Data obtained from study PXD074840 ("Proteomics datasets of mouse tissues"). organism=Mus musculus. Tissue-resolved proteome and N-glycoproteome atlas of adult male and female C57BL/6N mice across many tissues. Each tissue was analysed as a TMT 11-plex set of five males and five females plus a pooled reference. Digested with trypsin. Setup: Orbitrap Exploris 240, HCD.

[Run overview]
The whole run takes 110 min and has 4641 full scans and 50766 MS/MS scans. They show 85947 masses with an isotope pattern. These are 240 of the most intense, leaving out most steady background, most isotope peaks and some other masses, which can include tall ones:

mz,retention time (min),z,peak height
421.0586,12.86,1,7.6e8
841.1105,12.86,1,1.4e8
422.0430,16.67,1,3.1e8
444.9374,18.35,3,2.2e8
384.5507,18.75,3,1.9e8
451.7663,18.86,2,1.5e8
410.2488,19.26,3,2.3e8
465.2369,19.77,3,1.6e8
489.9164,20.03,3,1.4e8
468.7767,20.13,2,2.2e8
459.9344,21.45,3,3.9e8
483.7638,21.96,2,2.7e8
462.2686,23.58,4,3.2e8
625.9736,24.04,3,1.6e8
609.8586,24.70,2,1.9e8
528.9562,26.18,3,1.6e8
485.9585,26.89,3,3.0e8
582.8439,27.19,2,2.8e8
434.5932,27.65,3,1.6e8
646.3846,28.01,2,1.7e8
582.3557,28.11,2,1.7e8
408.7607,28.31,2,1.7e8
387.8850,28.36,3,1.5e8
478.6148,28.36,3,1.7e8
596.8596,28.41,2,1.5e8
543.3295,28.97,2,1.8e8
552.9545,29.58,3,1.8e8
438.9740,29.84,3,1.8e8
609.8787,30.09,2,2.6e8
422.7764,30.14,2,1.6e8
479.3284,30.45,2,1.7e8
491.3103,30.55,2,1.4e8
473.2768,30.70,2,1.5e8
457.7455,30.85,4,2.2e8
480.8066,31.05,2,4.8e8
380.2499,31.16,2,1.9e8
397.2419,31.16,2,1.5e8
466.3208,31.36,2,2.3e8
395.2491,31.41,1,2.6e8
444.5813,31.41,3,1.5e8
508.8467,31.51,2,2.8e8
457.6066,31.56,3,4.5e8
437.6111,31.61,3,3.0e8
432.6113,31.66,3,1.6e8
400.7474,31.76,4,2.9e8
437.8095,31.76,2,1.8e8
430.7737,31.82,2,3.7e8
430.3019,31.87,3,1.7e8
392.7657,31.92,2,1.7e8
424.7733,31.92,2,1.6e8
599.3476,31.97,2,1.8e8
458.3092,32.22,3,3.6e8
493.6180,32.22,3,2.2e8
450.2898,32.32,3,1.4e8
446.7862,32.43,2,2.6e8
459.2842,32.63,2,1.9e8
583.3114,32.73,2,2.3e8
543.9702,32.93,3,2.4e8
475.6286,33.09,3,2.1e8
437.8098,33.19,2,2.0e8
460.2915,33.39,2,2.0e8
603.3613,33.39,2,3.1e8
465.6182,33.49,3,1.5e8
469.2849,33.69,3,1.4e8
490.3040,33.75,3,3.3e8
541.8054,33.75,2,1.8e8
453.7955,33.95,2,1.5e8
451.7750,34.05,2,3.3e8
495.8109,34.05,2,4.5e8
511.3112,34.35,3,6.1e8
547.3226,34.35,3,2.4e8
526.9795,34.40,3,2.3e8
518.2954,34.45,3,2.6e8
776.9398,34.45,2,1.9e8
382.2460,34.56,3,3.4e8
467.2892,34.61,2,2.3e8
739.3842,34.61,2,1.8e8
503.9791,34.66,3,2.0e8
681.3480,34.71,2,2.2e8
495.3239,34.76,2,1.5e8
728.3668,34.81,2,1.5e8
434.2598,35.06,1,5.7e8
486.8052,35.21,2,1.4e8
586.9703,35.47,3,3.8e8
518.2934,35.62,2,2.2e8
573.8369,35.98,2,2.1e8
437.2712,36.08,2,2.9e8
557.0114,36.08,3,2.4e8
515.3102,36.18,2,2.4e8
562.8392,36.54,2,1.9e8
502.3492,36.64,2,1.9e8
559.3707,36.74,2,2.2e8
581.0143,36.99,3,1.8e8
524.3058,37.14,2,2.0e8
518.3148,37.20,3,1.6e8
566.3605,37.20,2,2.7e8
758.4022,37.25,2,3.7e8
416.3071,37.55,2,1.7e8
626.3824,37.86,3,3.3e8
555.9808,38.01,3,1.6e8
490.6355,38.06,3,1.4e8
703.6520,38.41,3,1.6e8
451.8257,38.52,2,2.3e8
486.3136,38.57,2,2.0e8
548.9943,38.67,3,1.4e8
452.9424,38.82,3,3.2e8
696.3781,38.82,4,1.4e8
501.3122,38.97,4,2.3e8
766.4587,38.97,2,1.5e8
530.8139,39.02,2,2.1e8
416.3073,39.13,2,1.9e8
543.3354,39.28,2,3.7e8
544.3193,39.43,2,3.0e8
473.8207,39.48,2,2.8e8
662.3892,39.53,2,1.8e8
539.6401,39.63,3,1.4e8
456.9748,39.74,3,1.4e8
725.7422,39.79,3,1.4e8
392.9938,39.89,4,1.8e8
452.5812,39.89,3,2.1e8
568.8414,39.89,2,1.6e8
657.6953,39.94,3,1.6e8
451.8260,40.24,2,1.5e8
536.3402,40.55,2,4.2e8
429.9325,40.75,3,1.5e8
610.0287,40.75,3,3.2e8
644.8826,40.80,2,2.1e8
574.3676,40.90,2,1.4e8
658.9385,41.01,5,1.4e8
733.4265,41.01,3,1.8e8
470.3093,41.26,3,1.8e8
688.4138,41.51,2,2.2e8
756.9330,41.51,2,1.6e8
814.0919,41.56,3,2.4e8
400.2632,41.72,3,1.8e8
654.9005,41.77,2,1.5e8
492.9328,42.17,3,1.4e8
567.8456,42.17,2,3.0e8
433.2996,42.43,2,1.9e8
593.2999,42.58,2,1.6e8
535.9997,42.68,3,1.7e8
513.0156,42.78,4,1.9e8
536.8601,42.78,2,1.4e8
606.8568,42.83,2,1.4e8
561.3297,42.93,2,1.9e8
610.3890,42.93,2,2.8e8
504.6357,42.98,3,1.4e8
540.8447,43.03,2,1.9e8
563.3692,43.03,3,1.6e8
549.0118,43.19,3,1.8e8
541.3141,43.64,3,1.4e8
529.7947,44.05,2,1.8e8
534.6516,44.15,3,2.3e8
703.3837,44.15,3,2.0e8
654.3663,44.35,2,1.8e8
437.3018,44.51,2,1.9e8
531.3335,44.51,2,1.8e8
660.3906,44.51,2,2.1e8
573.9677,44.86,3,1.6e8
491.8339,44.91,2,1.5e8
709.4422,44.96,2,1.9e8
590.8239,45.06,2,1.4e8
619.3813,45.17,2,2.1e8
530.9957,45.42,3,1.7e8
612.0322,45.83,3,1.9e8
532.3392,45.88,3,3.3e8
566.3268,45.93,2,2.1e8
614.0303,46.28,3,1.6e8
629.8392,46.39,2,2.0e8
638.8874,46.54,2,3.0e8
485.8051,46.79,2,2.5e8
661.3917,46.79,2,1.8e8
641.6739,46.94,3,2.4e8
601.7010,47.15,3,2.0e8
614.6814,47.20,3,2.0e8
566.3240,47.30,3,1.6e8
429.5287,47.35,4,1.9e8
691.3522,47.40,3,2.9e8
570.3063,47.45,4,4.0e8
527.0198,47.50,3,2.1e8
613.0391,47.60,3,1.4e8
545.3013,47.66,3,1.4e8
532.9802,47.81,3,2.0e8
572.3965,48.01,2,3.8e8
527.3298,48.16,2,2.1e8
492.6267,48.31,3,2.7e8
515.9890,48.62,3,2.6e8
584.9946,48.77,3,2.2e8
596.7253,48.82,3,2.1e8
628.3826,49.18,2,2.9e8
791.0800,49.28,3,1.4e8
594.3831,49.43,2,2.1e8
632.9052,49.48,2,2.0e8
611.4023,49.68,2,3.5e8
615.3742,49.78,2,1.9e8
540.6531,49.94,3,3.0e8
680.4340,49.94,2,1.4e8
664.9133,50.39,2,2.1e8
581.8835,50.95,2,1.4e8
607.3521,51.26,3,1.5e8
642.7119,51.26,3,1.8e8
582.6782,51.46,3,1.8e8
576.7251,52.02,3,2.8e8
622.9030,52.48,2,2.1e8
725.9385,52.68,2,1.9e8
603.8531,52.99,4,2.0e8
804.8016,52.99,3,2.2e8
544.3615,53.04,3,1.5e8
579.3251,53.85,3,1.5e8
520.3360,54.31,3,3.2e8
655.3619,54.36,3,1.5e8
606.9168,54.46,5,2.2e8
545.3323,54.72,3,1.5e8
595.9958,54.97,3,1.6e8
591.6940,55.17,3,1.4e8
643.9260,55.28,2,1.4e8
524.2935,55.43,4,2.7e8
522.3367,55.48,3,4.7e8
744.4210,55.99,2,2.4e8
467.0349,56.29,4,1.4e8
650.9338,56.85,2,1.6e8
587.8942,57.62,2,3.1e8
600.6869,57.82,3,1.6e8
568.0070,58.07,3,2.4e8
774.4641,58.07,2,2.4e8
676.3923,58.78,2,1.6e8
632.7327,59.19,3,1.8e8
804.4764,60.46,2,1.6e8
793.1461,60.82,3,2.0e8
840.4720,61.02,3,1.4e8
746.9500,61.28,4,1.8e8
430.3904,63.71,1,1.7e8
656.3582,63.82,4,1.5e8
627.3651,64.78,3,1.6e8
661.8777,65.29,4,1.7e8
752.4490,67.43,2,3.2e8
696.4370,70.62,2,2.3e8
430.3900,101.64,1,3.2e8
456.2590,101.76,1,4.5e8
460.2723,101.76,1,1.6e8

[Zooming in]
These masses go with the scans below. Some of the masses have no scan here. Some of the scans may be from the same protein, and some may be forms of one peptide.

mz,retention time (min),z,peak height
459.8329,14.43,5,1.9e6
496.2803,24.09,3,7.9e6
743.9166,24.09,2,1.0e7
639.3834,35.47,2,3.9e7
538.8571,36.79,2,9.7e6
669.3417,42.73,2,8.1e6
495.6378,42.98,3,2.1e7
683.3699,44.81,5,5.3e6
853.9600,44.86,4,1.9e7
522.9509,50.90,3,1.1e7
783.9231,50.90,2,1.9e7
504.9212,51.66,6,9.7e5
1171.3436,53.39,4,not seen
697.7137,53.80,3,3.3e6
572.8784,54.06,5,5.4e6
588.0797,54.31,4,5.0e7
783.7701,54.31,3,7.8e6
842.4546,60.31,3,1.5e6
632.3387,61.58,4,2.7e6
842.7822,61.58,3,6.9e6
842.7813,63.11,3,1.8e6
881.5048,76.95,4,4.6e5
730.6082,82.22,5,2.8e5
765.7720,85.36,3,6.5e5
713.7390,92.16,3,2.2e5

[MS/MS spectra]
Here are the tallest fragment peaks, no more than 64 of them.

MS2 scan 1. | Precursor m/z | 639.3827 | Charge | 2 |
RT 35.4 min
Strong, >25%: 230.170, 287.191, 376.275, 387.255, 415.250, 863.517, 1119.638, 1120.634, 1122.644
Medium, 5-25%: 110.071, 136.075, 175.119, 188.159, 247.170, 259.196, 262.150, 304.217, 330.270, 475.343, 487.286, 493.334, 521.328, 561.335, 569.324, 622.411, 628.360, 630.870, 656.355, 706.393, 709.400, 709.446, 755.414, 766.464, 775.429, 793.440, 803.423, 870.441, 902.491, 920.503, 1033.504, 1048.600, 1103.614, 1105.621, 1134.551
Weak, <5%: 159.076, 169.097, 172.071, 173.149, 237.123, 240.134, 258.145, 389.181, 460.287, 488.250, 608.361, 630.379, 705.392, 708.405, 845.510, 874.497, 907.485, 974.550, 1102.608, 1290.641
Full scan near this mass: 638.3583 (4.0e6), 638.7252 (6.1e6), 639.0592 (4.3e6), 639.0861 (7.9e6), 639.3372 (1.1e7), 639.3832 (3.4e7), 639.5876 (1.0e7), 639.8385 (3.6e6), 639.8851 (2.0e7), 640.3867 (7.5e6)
Top candidate: (+229.16)-GQPGSFVK(+229.16)
Estimated confidence: confident
Source protein: Na(+)/H(+) exchange regulatory cofactor NHE-RF3 (Pdzk1, Q9JIL4)
What each peak is:
| m/z | ion |
|---|---|
| 863.52 | y6 |
| 230.17 | intact tag |
| 415.25 | b2 |
| 376.28 | y1 |
| 387.26 | a2 |
| 287.19 | b1 |
| 803.42 | b6 |
| 475.34 | y2 |
| 902.49 | b7 |
| 656.36 | b5 |
| 622.41 | y3 |
| 630.87 | prec-NH3++ |
| 766.46 | y5 |
| 775.43 | a6 |
| 709.45 | y4 |
| 487.29 | y7-H2O++ |
| 259.20 | a1 |
| 569.32 | b4 |
| 628.36 | a5 |
| 974.55 | y7-NH3 |
| 874.50 | a7 |
| 389.18 | internal-PGSF |
| 488.25 | internal-PGSFV |
| 630.38 | prec-H2O++ |
| 845.51 | y6-H2O |

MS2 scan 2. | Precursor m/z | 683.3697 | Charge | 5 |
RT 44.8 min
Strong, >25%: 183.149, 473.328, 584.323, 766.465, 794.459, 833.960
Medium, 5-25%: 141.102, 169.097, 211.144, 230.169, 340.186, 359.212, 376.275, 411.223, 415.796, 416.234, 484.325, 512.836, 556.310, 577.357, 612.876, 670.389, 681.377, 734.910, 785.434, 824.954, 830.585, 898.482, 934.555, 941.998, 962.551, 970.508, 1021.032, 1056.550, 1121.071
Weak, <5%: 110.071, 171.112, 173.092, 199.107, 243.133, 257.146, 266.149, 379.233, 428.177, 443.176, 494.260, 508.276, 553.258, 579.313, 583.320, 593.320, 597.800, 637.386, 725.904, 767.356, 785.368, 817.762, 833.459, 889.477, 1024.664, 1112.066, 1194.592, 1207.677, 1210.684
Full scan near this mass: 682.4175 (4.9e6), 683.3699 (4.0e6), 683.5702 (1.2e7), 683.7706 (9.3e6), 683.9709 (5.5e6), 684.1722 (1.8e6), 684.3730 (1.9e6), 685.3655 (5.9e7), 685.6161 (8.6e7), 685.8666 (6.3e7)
Top candidate: (+229.16)-EGPAPIPAPLEATGSEPTEDAEGHK(+229.16)PK(+229.16)
Estimated confidence: confident
Source protein: Na(+)/H(+) exchange regulatory cofactor NHE-RF3 (Pdzk1, Q9JIL4)
What each peak is:
| m/z | ion |
|---|---|
| 584.32 | b4 |
| 833.96 | y11++ |
| 794.46 | b6 |
| 473.33 | y2 |
| 183.15 | internal-PI-CO |
| 766.47 | a6 |
| 612.88 | y7++ |
| 211.14 | internal-PI |
| 340.19 | internal-PLE |
| 962.55 | b8 |
| 970.51 | y14++ |
| 670.39 | y8++ |
| 230.17 | intact tag |
| 556.31 | y11+++ |
| 512.84 | y5++ |
| 1021.03 | y15++ |
| 141.10 | internal-PA-CO |
| 734.91 | y9++ |
| 169.10 | internal-PA |
| 785.43 | y10++ |
| 411.22 | internal-APLE |
| 1056.55 | y16++ |
| 681.38 | b5 |
| 416.23 | b2 |
| 577.36 | y6++ |
| 898.48 | y12++ |
| 942.00 | y13++ |
| 1121.07 | y17++ |
| 415.80 | y3++ |
| 484.33 | y4++ |
| 934.56 | a8 |
| 830.59 | y3 |
| 824.95 | y11-H2O++ |
| 376.28 | y1 |
| 359.21 | b1 |
| 1024.66 | y5 |
| 379.23 | internal-PAPI |
| 443.18 | internal-PTED |
| 508.28 | internal-PAPLE |
| 817.76 | y19+++ |
| 266.15 | internal-PAP |
| 171.11 | internal-PT-CO |
| 889.48 | y12-H2O++ |
| 725.90 | y9-H2O++ |
| 243.13 | internal-LE |
| 579.31 | internal-PAPLEA |
| 110.07 | immonium H |
| 1112.07 | y17-H2O++ |
| 199.11 | internal-PT |
| 173.09 | internal-AT |

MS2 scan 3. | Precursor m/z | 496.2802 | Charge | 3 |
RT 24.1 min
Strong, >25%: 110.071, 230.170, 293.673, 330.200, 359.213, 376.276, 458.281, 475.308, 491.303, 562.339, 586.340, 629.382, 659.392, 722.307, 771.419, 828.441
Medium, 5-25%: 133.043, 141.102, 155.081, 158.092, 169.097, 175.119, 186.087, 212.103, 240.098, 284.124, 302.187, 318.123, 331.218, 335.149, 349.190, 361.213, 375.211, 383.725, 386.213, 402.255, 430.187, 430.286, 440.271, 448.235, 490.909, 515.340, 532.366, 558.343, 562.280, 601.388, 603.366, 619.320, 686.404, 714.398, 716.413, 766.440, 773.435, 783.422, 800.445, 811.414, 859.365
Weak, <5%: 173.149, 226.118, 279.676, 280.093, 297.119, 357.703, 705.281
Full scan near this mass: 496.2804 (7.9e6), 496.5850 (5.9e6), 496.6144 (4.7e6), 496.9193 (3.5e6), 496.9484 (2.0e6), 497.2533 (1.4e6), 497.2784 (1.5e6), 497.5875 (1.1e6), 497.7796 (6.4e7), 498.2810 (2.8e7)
Top candidate: (+229.16)-EVQQGGPADK(+229.16)
Estimated confidence: confident
Source protein: Na(+)/H(+) exchange regulatory cofactor NHE-RF3 (Pdzk1, Q9JIL4)
What each peak is:
| m/z | ion |
|---|---|
| 562.34 | y3 |
| 586.34 | b3 |
| 491.30 | y2 |
| 376.28 | y1 |
| 458.28 | b2 |
| 659.39 | y4 |
| 828.44 | b6 |
| 330.20 | y4++ |
| 359.21 | b1 |
| 230.17 | intact tag |
| 771.42 | b5 |
| 714.40 | b4 |
| 811.41 | b6-NH3 |
| 773.44 | y6 |
| 141.10 | internal-PA-CO |
| 716.41 | y5 |
| 155.08 | internal-GP |
| 430.29 | a2 |
| 331.22 | a1 |
| 169.10 | internal-PA |
| 800.45 | a6 |
| 558.34 | a3 |
| 440.27 | b2-H2O |
| 686.40 | a4 |
| 284.12 | internal-PAD |
| 186.09 | internal-QG |
| 212.10 | internal-GGP |
| 158.09 | internal-QG-CO |
| 226.12 | internal-GPA |

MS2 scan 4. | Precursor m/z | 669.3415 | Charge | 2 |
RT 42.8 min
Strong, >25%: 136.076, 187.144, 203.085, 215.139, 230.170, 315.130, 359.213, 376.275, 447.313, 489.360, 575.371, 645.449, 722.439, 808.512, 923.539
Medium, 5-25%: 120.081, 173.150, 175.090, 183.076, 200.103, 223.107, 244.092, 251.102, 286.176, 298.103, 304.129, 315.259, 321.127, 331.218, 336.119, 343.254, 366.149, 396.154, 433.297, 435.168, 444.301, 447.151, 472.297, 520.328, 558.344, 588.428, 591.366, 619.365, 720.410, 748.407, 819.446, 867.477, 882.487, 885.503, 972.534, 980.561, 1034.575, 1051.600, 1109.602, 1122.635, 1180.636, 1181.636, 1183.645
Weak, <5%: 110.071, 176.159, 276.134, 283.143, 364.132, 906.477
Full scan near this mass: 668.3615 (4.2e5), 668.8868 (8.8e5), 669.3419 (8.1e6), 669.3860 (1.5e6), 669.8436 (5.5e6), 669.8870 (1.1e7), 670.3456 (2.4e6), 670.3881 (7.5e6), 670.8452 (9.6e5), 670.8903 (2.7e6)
Top candidate: MAYSYFQAK(+229.16)
Estimated confidence: confident
Source protein: Na(+)/H(+) exchange regulatory cofactor NHE-RF3 (Pdzk1, Q9JIL4)
What each peak is:
| m/z | ion |
|---|---|
| 376.28 | y1 |
| 136.08 | immonium Y |
| 230.17 | intact tag |
| 447.31 | y2 |
| 722.44 | y4 |
| 575.37 | y3 |
| 203.09 | b2 |
| 175.09 | a2 |
| 885.50 | y5 |
| 972.53 | y6 |
| 120.08 | immonium F |
| 558.34 | y3-NH3 |
| 366.15 | b3 |
| 435.17 | b4-H2O |

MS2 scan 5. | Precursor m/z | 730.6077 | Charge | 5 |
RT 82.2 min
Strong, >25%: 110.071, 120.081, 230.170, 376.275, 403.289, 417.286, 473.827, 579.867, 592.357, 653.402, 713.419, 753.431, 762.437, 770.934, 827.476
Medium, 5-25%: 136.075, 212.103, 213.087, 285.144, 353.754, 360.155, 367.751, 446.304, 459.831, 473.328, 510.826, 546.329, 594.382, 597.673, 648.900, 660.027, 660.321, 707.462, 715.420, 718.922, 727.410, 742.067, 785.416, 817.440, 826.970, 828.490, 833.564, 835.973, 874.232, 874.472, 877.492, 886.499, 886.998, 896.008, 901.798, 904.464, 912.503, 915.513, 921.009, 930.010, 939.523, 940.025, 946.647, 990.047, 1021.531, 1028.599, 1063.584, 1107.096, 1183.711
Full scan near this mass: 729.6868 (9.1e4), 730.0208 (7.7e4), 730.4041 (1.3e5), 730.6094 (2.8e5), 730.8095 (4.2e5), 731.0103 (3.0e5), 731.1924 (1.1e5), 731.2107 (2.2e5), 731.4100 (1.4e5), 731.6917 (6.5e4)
Top candidate: (+229.16)-K(+229.16)FVIPDFMSFTSHIDELYESAK(+229.16)K(+229.16)
Estimated confidence: confident
Source protein: Glutaminase kidney isoform, mitochondrial (Gls, D3Z7P3)
What each peak is:
| m/z | ion |
|---|---|
| 110.07 | immonium H |
| 770.93 | y9++ |
| 579.87 | b6++ |
| 473.83 | b4++ |
| 827.48 | y10++ |
| 120.08 | immonium F |
| 417.29 | b3++ |
| 653.40 | b7++ |
| 762.44 | b9++ |
| 376.28 | y1 |
| 713.42 | y8++ |
| 753.43 | b9-H2O++ |
| 230.17 | intact tag |
| 592.36 | y6++ |
| 946.65 | b4 |
| 718.92 | b8++ |
| 136.08 | immonium Y |
| 648.90 | y7++ |
| 921.01 | b12-H2O++ |
| 446.30 | y4++ |
| 896.01 | y11++ |
| 835.97 | b10++ |
| 887.00 | y11-H2O++ |
| 940.03 | y12++ M+1 |
| 367.75 | b2++ |
| 826.97 | b10-H2O++ |
| 742.07 | b15+++ |
| 833.56 | b3 |
| 877.49 | b11-H2O++ |
| 901.80 | y19+++ |
| 1021.53 | y22+++ |
| 930.01 | b12++ |
| 990.05 | y13++ |
| 939.52 | y12++ |
| 360.16 | internal-PDF |
| 213.09 | internal-PD |
| 886.50 | b11++ |
| 510.83 | y5++ |
| 1107.10 | y15++ |
| 1063.58 | y14++ |
| 597.67 | y11+++ |
| 1183.71 | y6 |

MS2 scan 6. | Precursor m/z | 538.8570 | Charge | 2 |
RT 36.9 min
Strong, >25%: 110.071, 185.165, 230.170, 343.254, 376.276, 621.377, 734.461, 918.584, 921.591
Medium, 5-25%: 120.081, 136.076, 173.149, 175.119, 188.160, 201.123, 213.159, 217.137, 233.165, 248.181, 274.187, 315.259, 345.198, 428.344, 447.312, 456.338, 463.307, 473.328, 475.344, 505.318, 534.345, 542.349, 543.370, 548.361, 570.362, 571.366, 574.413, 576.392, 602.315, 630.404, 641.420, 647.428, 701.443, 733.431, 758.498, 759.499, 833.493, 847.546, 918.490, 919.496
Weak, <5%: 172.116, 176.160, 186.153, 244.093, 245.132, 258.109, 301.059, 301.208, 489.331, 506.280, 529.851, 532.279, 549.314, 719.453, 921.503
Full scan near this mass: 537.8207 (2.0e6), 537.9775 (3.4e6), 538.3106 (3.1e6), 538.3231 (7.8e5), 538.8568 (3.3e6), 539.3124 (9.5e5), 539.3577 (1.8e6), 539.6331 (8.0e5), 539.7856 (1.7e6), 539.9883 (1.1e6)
Top candidate: none found

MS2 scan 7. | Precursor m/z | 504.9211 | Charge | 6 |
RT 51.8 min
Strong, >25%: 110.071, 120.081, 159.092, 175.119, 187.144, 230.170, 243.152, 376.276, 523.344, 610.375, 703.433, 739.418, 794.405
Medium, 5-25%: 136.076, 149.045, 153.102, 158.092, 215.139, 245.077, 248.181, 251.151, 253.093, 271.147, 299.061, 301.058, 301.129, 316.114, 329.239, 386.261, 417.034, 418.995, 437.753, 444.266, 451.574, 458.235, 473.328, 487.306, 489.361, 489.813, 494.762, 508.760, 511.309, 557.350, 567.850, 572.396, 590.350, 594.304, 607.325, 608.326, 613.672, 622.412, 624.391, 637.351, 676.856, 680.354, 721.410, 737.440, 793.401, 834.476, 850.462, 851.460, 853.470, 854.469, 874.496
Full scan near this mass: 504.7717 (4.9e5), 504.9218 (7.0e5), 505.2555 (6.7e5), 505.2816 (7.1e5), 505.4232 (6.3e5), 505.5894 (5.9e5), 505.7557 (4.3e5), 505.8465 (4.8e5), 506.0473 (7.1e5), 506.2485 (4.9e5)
Top candidate: (+229.16)-DRWNNTPMDEALHFGHHDVFK(+229.16)
Estimated confidence: confident
Source protein: Glutaminase kidney isoform, mitochondrial (Gls, D3Z7P3)
What each peak is:
| m/z | ion |
|---|---|
| 110.07 | immonium H |
| 376.28 | y1 |
| 120.08 | immonium F |
| 230.17 | intact tag |
| 523.34 | y2 |
| 159.09 | immonium W |
| 737.44 | y4 |
| 608.33 | y8++ |
| 622.41 | y3 |
| 458.24 | b5++ |
| 676.86 | y9++ |
| 508.76 | b6++ |
| 437.75 | y5++ |
| 874.50 | y5 |
| 316.11 | internal-DEA |
| 594.30 | y13+++ |
| 251.15 | b2++ |
| 451.57 | y9+++ |

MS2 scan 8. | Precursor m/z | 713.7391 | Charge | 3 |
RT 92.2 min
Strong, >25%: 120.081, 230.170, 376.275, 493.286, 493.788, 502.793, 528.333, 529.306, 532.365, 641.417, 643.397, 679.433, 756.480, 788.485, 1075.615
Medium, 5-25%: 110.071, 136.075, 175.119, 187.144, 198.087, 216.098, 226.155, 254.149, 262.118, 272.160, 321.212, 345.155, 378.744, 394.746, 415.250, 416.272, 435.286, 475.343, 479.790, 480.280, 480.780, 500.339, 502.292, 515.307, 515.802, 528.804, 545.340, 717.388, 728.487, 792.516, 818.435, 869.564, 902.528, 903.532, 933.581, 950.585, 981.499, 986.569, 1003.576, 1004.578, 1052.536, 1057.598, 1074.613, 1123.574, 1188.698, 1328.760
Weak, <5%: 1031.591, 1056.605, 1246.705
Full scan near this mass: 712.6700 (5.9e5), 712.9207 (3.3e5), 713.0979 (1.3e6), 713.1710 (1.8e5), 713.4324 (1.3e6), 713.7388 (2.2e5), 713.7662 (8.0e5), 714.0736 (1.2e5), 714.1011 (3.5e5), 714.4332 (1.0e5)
Top candidate: (+229.16)-SVINLLFAAYTGDVSALR
Estimated confidence: confident
Source protein: Glutaminase kidney isoform, mitochondrial (Gls, D3Z7P3)
What each peak is:
| m/z | ion |
|---|---|
| 120.08 | immonium F |
| 756.48 | b5 |
| 643.40 | b4 |
| 230.17 | intact tag |
| 869.56 | b6 |
| 818.44 | y8 |
| 545.34 | y5 |
| 981.50 | y9 |
| 175.12 | y1 |
| 717.39 | y7 |
| 136.08 | immonium Y |
| 1052.54 | y10 |
| 1123.57 | y11 |
| 416.27 | b2 |
| 728.49 | a5 |

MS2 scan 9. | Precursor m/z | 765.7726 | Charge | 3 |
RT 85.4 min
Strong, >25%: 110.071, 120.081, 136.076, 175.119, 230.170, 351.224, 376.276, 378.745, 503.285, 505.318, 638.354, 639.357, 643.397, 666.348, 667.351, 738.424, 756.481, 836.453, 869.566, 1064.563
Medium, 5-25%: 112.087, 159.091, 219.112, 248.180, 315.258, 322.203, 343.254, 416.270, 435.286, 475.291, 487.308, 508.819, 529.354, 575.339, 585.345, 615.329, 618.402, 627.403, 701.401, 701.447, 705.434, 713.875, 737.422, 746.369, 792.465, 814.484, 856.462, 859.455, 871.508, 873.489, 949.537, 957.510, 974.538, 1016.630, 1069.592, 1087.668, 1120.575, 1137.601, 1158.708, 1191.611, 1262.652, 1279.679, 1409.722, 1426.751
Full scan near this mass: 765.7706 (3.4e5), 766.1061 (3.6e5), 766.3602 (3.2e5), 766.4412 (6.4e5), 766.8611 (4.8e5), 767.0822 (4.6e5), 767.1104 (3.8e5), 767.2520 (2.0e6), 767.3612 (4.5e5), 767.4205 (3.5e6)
Relative to scan 8, the neutral mass is about 156.10 Da heavier. Recurring here: that scan's b2, b4, b5, b6 and y1. Moved by the same mass: scan 8's y5 to 701.45 (y6 here), y7 to 873.49 (y8 here), y8 to 974.54 (y9 here), y9 to 1137.60 (y10 here), y11 to 1279.68 (y12 here).
Top candidate: (+229.16)-SVINLLFAAYTGDVSALRR
Estimated confidence: confident
Source protein: Glutaminase kidney isoform, mitochondrial (Gls, D3Z7P3)
What each peak is:
| m/z | ion |
|---|---|
| 120.08 | immonium F |
| 756.48 | b5 |
| 643.40 | b4 |
| 869.57 | b6 |
| 230.17 | intact tag |
| 351.22 | y6++ |
| 136.08 | immonium Y |
| 175.12 | y1 |
| 529.35 | b3 |
| 416.27 | b2 |
| 974.54 | y9 |
| 1016.63 | b7 |
| 957.51 | y9-NH3 |
| 856.46 | y8-NH3 |
| 701.45 | y6 |
| 1191.61 | y11-NH3 |
| 585.35 | y5-NH3 |
| 1120.58 | y10-NH3 |
| 1262.65 | y12-NH3 |
| 713.88 | y13++ |
| 1087.67 | b8 |
| 873.49 | y8 |
| 1158.71 | b9 |
| 1279.68 | y12 |
| 112.09 | immonium R-NH3 |
| 1409.72 | y13-NH3 |
| 219.11 | internal-FA |
| 1137.60 | y10 |
| 1426.75 | y13 |

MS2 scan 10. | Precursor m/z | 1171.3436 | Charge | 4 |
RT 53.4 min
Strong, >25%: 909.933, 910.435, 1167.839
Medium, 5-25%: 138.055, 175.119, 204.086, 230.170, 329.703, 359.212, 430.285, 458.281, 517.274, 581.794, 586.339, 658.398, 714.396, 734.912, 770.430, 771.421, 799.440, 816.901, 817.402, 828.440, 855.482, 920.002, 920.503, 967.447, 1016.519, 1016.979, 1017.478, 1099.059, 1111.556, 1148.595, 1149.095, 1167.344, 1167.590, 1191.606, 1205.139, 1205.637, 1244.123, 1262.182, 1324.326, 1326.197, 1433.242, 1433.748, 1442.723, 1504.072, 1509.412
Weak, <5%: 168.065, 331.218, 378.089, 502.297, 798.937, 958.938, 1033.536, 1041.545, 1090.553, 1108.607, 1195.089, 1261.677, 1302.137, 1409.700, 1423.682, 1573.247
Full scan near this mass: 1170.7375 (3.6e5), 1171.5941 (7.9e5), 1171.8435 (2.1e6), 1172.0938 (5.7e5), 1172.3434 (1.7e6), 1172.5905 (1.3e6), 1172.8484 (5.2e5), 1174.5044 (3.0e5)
Compared with scan 3, the neutral mass is about 3195.53 Da heavier. The peaks in common include scan 3's b1, b2, b3, b4, b5 and b6.
Top candidate: (+229.16)-EVQQGGPADK(+229.16)AGLENEDVIIEVNGENVQEEPYDRVVER
Estimated confidence: confident
Source protein: Na(+)/H(+) exchange regulatory cofactor NHE-RF3 (Pdzk1, Q9JIL4)
What each peak is:
| m/z | ion |
|---|---|
| 910.44 | y15++ M+1 |
| 909.93 | y15++ |
| 517.27 | y8++ |
| 1099.06 | b17++ |
| 329.70 | y5++ |
| 175.12 | y1 |
| 1149.10 | b18++ M+1 |
| 230.17 | intact tag |
| 1111.56 | b9 |
| 1205.64 | b19++ M+1 |
| 359.21 | b1 |
| 714.40 | b4 |
| 586.34 | b3 |
| 458.28 | b2 |
| 828.44 | b6 |
| 770.43 | b11++ |
| 1148.60 | b18++ |
| 817.40 | y13++ M+1 |
| 658.40 | y5 |
| 1205.14 | b19++ |
| 1326.20 | b21++ |
| 1262.18 | b20++ M+1 |
| 734.91 | b10++ |
| 771.42 | b5 |
| 920.50 | b14++ M+1 |
| 1016.52 | y8-NH3 |
| 855.48 | b13++ |
| 581.79 | y9++ |
| 430.29 | a2 |
| 920.00 | b14++ |
| 799.44 | b12++ M+1 |
| 816.90 | y13++ |
| 1041.55 | b16++ |
| 798.94 | b12++ |
| 1033.54 | y8 |
| 331.22 | a1 |
| 502.30 | y4 |
| 1090.55 | b17-NH3++ |
| 1261.68 | b20++ |

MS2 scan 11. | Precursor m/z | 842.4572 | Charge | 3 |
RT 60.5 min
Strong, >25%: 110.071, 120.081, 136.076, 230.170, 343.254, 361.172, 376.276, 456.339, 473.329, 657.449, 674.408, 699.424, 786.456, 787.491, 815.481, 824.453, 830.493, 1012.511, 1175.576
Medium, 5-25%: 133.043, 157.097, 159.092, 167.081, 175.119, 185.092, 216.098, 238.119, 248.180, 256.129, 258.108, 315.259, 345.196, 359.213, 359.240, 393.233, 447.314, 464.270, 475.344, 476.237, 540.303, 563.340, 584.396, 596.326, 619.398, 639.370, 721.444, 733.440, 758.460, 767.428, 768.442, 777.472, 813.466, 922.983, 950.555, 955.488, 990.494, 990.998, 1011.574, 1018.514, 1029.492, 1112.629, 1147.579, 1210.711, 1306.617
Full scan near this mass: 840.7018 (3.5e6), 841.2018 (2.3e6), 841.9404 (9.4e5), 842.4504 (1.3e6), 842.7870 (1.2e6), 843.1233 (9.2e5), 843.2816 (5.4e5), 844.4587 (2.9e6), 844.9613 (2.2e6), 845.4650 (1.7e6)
Top candidate: (+229.16)-FSPLLYC(+57.02)QSQELPNGSVK(+229.16)
Estimated confidence: confident
Source protein: Na(+)/H(+) exchange regulatory cofactor NHE-RF3 (Pdzk1, Q9JIL4)
What each peak is:
| m/z | ion |
|---|---|
| 230.17 | intact tag |
| 136.08 | immonium Y |
| 830.49 | y6 |
| 376.28 | y1 |
| 787.49 | b5 |
| 120.08 | immonium F |
| 674.41 | b4 |
| 950.56 | b6 |
| 464.27 | b2 |
| 133.04 | immonium C(cam) |
| 813.47 | y6-NH3 |
| 619.40 | y4 |
| 733.44 | y5 |
| 475.34 | y2 |

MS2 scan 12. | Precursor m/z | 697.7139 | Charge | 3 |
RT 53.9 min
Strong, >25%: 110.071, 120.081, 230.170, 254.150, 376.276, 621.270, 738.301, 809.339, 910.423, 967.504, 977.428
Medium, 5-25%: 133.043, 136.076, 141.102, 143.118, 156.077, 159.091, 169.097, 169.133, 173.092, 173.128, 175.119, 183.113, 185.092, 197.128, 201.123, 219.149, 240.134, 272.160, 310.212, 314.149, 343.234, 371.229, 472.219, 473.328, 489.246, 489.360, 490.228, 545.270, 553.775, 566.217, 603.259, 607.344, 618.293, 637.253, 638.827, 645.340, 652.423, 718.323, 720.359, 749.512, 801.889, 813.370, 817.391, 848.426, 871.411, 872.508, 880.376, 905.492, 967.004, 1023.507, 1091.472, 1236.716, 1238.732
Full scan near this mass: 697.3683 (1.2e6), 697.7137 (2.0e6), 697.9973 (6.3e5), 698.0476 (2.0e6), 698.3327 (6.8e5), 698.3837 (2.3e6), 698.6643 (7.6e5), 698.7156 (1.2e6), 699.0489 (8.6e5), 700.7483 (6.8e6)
Top candidate: (+229.16)-ESGDRNFAIGYYLK(+229.16)
Estimated confidence: confident
Source protein: Glutaminase kidney isoform, mitochondrial (Gls, D3Z7P3)
What each peak is:
| m/z | ion |
|---|---|
| 230.17 | intact tag |
| 120.08 | immonium F |
| 376.28 | y1 |
| 136.08 | immonium Y |
| 872.51 | y5 |
| 489.36 | y2 |
| 871.41 | b6-NH3 |
| 652.42 | y3 |
| 720.36 | b11++ |
| 618.29 | b4 |
| 638.83 | b10++ |
| 801.89 | b12++ |
| 553.78 | b8++ |

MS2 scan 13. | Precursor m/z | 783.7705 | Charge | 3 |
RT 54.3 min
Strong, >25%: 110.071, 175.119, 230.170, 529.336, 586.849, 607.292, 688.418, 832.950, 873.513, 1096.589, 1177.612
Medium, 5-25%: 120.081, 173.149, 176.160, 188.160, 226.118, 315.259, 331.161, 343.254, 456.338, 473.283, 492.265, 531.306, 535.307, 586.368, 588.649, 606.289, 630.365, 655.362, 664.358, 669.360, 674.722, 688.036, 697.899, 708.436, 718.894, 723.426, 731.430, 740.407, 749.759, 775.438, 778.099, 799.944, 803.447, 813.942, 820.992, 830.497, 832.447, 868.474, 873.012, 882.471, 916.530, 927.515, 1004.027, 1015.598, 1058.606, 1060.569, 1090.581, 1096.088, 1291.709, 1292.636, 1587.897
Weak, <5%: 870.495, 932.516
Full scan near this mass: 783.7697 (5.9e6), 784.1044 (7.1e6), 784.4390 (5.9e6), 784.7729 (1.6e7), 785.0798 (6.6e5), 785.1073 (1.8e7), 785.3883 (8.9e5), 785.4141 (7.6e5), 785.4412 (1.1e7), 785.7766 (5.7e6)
Top candidate: (+229.16)-LLK(+229.16)EDDSYGFHLNAIR
Estimated confidence: confident
Source protein: Na(+)/H(+) exchange regulatory cofactor NHE-RF3 (Pdzk1, Q9JIL4)
What each peak is:
| m/z | ion |
|---|---|
| 230.17 | intact tag |
| 110.07 | immonium H |
| 586.85 | b6++ |
| 1177.61 | y10 |
| 175.12 | y1 |
| 529.34 | b5++ |
| 740.41 | b9++ |
| 813.94 | b10++ |
| 1292.64 | y11 |
| 343.25 | b1 |
| 927.52 | y8 |
| 586.37 | y5 |
| 1004.03 | y15++ |
| 723.43 | y6 |
| 315.26 | a1 |
| 778.10 | prec-NH3+++ |
| 456.34 | b2 |
| 1090.58 | y9 |
| 630.37 | b7++ |
| 473.28 | y4 |
| 120.08 | immonium F |
| 882.47 | b11++ |
| 870.50 | y7 |

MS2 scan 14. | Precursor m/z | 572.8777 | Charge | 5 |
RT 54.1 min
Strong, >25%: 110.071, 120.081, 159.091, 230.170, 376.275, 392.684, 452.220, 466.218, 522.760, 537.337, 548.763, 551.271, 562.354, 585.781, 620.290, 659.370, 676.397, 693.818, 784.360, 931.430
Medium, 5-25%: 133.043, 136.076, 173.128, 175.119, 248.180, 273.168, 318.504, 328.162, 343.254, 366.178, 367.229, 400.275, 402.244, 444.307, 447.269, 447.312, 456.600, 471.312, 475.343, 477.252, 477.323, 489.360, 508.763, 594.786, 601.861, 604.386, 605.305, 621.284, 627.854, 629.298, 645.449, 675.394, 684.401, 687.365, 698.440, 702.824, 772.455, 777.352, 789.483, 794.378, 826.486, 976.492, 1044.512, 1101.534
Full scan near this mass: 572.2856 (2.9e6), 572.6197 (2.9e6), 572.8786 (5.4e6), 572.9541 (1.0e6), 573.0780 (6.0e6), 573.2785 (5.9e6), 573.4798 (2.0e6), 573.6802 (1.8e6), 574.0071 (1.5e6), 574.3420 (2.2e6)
Top candidate: (+229.16)-GIHFC(+57.02)HDLVSLC(+57.02)NFHNYDNLR
Estimated confidence: probable
Source protein: Glutaminase kidney isoform, mitochondrial (Gls, D3Z7P3)
What each peak is:
| m/z | ion |
|---|---|
| 466.22 | y7++ |
| 548.76 | b7++ |
| 120.08 | immonium F |
| 931.43 | y7 |
| 110.07 | immonium H |
| 230.17 | intact tag |
| 537.34 | b3 |
| 366.18 | b7+++ |
| 794.38 | y6 |
| 133.04 | immonium C(cam) |
| 175.12 | y1 |
| 684.40 | b4 |
| 605.31 | b8++ |
| 136.08 | immonium Y |
| 777.35 | y6-NH3 |
| 402.24 | y3 |
| 400.28 | b2 |
Looks chimeric with: (+229.16)-HC(+57.02)QEFLGSSEVINWK(+229.16), charge 4, m/z 573.80; its peaks: y1 376.28, y2 562.35, y3 676.40, b4 784.36, y4 789.48, b6 1044.51, b7 1101.53

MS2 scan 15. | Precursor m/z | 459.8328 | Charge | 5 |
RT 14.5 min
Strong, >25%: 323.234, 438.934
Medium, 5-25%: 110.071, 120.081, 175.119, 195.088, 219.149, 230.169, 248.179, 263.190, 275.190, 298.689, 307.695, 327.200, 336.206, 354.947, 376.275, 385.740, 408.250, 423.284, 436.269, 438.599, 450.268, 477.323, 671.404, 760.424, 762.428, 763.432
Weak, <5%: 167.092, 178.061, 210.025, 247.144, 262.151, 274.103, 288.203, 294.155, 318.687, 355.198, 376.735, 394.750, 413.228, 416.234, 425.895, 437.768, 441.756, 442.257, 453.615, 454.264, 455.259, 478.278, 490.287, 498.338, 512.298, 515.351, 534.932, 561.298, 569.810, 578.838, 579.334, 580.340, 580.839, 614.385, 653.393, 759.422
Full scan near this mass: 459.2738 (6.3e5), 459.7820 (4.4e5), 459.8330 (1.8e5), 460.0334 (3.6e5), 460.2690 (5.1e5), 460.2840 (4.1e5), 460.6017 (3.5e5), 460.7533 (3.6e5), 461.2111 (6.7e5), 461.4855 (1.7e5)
Top candidate: (+229.16)-GETSAESEHDAHPAK(+229.16)DR
Estimated confidence: probable
Source protein: Na(+)/H(+) exchange regulatory cofactor NHE-RF3 (Pdzk1, Q9JIL4)
What each peak is:
| m/z | ion |
|---|---|
| 230.17 | intact tag |
| 110.07 | immonium H |
| 175.12 | y1 |
| 408.25 | y5++ |
| 561.30 | y8-NH3++ |
| 425.90 | y9+++ |
| 569.81 | y8++ |
| 512.30 | y7++ |
| 416.23 | b2 |

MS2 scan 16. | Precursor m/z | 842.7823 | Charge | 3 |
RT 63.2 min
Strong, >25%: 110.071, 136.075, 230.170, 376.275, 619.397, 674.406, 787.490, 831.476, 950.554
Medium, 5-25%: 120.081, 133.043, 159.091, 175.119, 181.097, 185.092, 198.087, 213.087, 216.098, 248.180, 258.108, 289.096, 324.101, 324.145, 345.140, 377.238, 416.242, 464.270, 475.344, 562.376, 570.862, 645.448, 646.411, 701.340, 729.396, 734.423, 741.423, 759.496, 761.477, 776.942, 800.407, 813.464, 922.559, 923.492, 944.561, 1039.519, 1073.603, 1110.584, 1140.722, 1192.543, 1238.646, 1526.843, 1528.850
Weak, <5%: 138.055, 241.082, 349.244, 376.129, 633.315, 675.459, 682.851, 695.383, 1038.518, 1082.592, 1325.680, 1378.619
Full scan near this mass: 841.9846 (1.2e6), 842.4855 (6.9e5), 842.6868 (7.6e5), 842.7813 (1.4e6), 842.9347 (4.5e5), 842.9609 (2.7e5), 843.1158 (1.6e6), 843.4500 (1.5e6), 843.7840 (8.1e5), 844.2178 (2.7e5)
Relative to scan 11, this peptide measures about 0.98 Da heavier. Recurring here: scan 11's b2, b4, b5, b6, y1, y2 and y4. Shifted by that mass: that scan's y5 to 734.42, y6 to 831.48.
Top candidate: (+229.16)-FSPLLYC(+57.02)QSQELPN(+0.98)GSVK(+229.16)
Estimated confidence: confident
Source protein: Na(+)/H(+) exchange regulatory cofactor NHE-RF3 (Pdzk1, Q9JIL4)
What each peak is:
| m/z | ion |
|---|---|
| 831.48 | y6 |
| 787.49 | b5 |
| 376.28 | y1 |
| 674.41 | b4 |
| 230.17 | intact tag |
| 950.55 | b6 |
| 619.40 | y4 |
| 136.08 | immonium Y |
| 464.27 | b2 |
| 734.42 | y5 |
| 416.24 | y6++ |
| 1110.58 | b7 |
| 475.34 | y2 |
| 944.56 | y7 |
| 289.10 | internal-C(+57.02)Q |
| 133.04 | immonium C(cam) |
| 759.50 | a5 |
| 120.08 | immonium F |
| 377.24 | b1 |
| 216.10 | internal-QS |
| 646.41 | a4 |
| 1238.65 | b8 |
| 213.09 | internal-PN(+0.98) |
| 922.56 | a6 |
| 345.14 | internal-SQE |
| 258.11 | internal-QE |
| 324.10 | internal-YC(+57.02) |
| 185.09 | internal-SP |
| 1073.60 | y8 |
| 198.09 | internal-QS-H2O |
| 813.46 | y6-H2O |
| 562.38 | y3 |
| 1325.68 | b9 |
| 1082.59 | a7 |
| 349.24 | a1 |
| 376.13 | internal-C(+57.02)QS |

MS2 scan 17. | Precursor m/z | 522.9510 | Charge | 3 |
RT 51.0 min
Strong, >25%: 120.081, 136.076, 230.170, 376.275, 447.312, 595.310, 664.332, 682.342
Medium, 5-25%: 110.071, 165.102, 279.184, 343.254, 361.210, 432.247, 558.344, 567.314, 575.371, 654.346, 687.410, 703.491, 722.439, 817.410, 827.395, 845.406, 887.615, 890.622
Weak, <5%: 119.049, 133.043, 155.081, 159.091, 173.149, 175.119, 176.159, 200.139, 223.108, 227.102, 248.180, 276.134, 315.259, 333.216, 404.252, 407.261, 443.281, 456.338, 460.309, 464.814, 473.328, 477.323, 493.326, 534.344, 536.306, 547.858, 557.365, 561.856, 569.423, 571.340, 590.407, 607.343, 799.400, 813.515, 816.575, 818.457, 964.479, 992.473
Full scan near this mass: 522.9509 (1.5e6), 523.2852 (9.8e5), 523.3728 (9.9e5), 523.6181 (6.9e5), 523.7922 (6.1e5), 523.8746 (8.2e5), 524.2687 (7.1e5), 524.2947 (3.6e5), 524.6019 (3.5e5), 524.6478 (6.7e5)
Compared with scan 4, this peptide measures about 229.16 Da heavier. Recurring here: scan 4's y1, y2, y3 and y4. Shifted by that mass: that scan's b2 to 432.25, b3 to 595.31.
Top candidate: (+229.16)-MAYSYFQAK(+229.16)
Estimated confidence: confident
Source protein: Na(+)/H(+) exchange regulatory cofactor NHE-RF3 (Pdzk1, Q9JIL4)
What each peak is:
| m/z | ion |
|---|---|
| 120.08 | immonium F |
| 136.08 | immonium Y |
| 447.31 | y2 |
| 682.34 | b4 |
| 376.28 | y1 |
| 230.17 | intact tag |
| 595.31 | b3 |
| 664.33 | b4-H2O |
| 575.37 | y3 |
| 845.41 | b5 |
| 558.34 | y3-NH3 |
| 432.25 | b2 |
| 817.41 | a5 |
| 827.40 | b5-H2O |
| 361.21 | b1 |
| 567.31 | a3 |
| 654.35 | a4 |
| 722.44 | y4 |
| 276.13 | internal-FQ |
| 964.48 | a6 |
| 404.25 | a2 |
| 333.22 | a1 |
| 992.47 | b6 |

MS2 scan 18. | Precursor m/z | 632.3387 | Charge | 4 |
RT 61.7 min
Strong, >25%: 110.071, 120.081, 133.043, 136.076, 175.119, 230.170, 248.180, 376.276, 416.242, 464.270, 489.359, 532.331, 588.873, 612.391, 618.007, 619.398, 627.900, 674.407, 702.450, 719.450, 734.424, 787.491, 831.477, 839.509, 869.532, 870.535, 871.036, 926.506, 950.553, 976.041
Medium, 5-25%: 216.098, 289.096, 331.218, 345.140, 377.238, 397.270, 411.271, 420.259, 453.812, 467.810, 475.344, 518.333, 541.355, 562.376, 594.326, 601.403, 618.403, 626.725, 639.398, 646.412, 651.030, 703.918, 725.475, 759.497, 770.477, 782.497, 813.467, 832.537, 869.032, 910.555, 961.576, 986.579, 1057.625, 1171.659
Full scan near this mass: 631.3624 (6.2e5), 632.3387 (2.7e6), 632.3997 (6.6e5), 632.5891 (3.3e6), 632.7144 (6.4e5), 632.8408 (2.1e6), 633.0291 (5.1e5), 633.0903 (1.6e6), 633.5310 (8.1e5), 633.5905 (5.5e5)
The same neutral mass as scan 16, in a different charge state, but 2 min earlier. The peaks in common include scan 16's b6, y1, y2, y3, y4, y5, y6 and y6++.
Top candidate: (+229.16)-FSPLLYC(+57.02)QSQELPN(+0.98)GSVK(+229.16)
Estimated confidence: probable
Source protein: Na(+)/H(+) exchange regulatory cofactor NHE-RF3 (Pdzk1, Q9JIL4)
What each peak is:
| m/z | ion |
|---|---|
| 376.28 | y1 |
| 787.49 | b5 |
| 674.41 | b4 |
| 831.48 | y6 |
| 136.08 | immonium Y |
| 416.24 | y6++ |
| 734.42 | y5 |
| 230.17 | intact tag |
| 619.40 | y4 |
| 120.08 | immonium F |
| 464.27 | b2 |
| 133.04 | immonium C(cam) |
| 950.55 | b6 |
| 646.41 | a4 |
| 475.34 | y2 |
| 759.50 | a5 |
| 813.47 | y6-H2O |
| 562.38 | y3 |
| 345.14 | internal-SQE |
| 377.24 | b1 |

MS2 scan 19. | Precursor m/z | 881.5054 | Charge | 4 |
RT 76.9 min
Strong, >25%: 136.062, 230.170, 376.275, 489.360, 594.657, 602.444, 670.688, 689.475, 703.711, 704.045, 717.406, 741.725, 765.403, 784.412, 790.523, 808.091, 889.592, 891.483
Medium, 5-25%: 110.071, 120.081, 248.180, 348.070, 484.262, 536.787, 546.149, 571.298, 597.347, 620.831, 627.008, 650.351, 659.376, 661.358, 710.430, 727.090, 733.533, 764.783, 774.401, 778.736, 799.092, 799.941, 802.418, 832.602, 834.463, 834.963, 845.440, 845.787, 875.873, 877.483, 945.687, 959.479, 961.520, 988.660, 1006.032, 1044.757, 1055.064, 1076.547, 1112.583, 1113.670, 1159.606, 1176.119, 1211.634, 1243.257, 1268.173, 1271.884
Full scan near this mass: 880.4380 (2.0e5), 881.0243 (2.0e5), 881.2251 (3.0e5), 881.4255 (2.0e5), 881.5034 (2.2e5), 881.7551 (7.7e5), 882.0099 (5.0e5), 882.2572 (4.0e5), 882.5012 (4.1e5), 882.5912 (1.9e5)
Top candidate: (+229.16)-LFLNEDDK(+229.16)PHNPMVNAGAIVVTSLIK(+229.16)
Estimated confidence: confident
Source protein: Glutaminase kidney isoform, mitochondrial (Gls, D3Z7P3)
What each peak is:
| m/z | ion |
|---|---|
| 489.36 | y2 |
| 376.28 | y1 |
| 784.41 | b17+++ |
| 808.09 | b18+++ |
| 790.52 | y5 |
| 891.48 | b11++ |
| 230.17 | intact tag |
| 689.48 | y4 |
| 889.59 | y6 |
| 704.05 | b14+++ M+1 |
| 670.69 | b13+++ |
| 741.73 | b15+++ |
| 594.66 | b11+++ |
| 602.44 | y3 |
| 717.41 | b8++ |
| 703.71 | b14+++ |
| 765.40 | b16+++ |
| 1211.63 | b18++ |
| 988.66 | y7 |
| 110.07 | immonium H |
| 1076.55 | b7 |
| 627.01 | b12+++ |
| 834.96 | b10++ M+1 |
| 834.46 | b10++ |
| 1055.06 | b14++ |
| 1176.12 | b17++ |
| 120.08 | immonium F |
| 961.52 | b6 |
| 845.79 | b19+++ |
| 1268.17 | b19++ |

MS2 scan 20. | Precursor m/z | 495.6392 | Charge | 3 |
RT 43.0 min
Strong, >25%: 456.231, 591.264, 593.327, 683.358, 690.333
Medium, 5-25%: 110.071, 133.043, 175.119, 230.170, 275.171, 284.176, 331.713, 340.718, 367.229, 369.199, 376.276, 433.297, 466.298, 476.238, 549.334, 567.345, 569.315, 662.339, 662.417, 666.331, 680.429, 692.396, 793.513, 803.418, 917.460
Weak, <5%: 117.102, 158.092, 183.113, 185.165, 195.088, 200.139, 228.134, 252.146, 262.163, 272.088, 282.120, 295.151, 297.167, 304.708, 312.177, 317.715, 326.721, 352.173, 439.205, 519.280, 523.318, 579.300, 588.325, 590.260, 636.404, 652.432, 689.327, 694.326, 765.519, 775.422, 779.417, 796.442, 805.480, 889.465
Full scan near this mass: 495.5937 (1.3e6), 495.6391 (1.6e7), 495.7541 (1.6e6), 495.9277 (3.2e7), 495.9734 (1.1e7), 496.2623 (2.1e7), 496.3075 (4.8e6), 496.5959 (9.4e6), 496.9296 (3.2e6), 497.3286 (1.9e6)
Top candidate: (+229.16)-HVTLLVC(+57.02)GK(+229.16)
Estimated confidence: confident
Source protein: Na(+)/H(+) exchange regulatory cofactor NHE-RF3 (Pdzk1, Q9JIL4)
What each peak is:
| m/z | ion |
|---|---|
| 593.33 | y3 |
| 680.43 | b4 |
| 433.30 | y2 |
| 567.35 | b3 |
| 275.17 | b3-H2O++ |
| 692.40 | y4 |
| 549.33 | b3-H2O |
| 284.18 | b3++ |
| 230.17 | intact tag |
| 793.51 | b5 |
| 367.23 | b1 |
| 110.07 | immonium H |
| 466.30 | b2 |
| 376.28 | y1 |
| 340.72 | b4++ |
| 331.71 | b4-H2O++ |
| 662.42 | b4-H2O |
| 133.04 | immonium C(cam) |
| 297.17 | y3++ |
| 652.43 | a4 |
| 805.48 | y5 |
| 765.52 | a5 |
Looks chimeric with: (+229.16)-MDDVINISGHR, charge 3, m/z 495.93; its peaks: y1 175.12, y2 312.18, y3 369.20, y4 456.23, b2 476.24, y5 569.32, b3 591.26, y6 683.36, b4 690.33, y7 796.44, b5 803.42, b6 917.46

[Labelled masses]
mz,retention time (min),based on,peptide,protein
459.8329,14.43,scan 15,(+229.16)-GETSAESEHDAHPAK(+229.16)DR,Pdzk1
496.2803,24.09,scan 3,(+229.16)-EVQQGGPADK(+229.16),Pdzk1
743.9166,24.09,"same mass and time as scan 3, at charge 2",(+229.16)-EVQQGGPADK(+229.16),Pdzk1
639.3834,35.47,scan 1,(+229.16)-GQPGSFVK(+229.16),Pdzk1
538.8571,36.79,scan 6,no label,-
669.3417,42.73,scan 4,MAYSYFQAK(+229.16),Pdzk1
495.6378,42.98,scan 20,(+229.16)-HVTLLVC(+57.02)GK(+229.16),Pdzk1
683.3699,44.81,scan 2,(+229.16)-EGPAPIPAPLEATGSEPTEDAEGHK(+229.16)PK(+229.16),Pdzk1
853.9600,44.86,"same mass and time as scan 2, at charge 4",(+229.16)-EGPAPIPAPLEATGSEPTEDAEGHK(+229.16)PK(+229.16),Pdzk1
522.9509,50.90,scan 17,(+229.16)-MAYSYFQAK(+229.16),Pdzk1
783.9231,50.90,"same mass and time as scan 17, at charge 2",(+229.16)-MAYSYFQAK(+229.16),Pdzk1
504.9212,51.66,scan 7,(+229.16)-DRWNNTPMDEALHFGHHDVFK(+229.16),Gls
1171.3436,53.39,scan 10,(+229.16)-EVQQGGPADK(+229.16)AGLENEDVIIEVNGENVQEEPYDRVVER,Pdzk1
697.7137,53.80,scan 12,(+229.16)-ESGDRNFAIGYYLK(+229.16),Gls
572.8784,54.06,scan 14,(+229.16)-GIHFC(+57.02)HDLVSLC(+57.02)NFHNYDNLR,Gls
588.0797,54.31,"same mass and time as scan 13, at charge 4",(+229.16)-LLK(+229.16)EDDSYGFHLNAIR,Pdzk1
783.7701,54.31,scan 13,(+229.16)-LLK(+229.16)EDDSYGFHLNAIR,Pdzk1
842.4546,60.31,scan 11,(+229.16)-FSPLLYC(+57.02)QSQELPNGSVK(+229.16),Pdzk1
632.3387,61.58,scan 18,(+229.16)-FSPLLYC(+57.02)QSQELPN(+0.98)GSVK(+229.16),Pdzk1
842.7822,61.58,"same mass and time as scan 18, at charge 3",(+229.16)-FSPLLYC(+57.02)QSQELPN(+0.98)GSVK(+229.16),Pdzk1
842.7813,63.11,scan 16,(+229.16)-FSPLLYC(+57.02)QSQELPN(+0.98)GSVK(+229.16),Pdzk1
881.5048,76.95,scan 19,(+229.16)-LFLNEDDK(+229.16)PHNPMVNAGAIVVTSLIK(+229.16),Gls
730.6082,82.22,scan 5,(+229.16)-K(+229.16)FVIPDFMSFTSHIDELYESAK(+229.16)K(+229.16),Gls
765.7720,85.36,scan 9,(+229.16)-SVINLLFAAYTGDVSALRR,Gls
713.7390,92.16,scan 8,(+229.16)-SVINLLFAAYTGDVSALR,Gls

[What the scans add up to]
- Scans 1, 2, 3, 4, 10, 11, 13, 15, 16, 17, 18 and 20: 9 peptides of Na(+)/H(+) exchange regulatory cofactor NHE-RF3 (Pdzk1, Q9JIL4). These scans cover residues 333-377, 381-442, 449-466 and 486-502 of its 519 residues.
- Scans 5, 7, 8, 9, 12, 14 and 19: 7 peptides of Glutaminase kidney isoform, mitochondrial (Gls, D3Z7P3). These scans cover residues 223-245, 326-351, 388-401, 519-539, 558-576 and 622-642 of its 674 residues.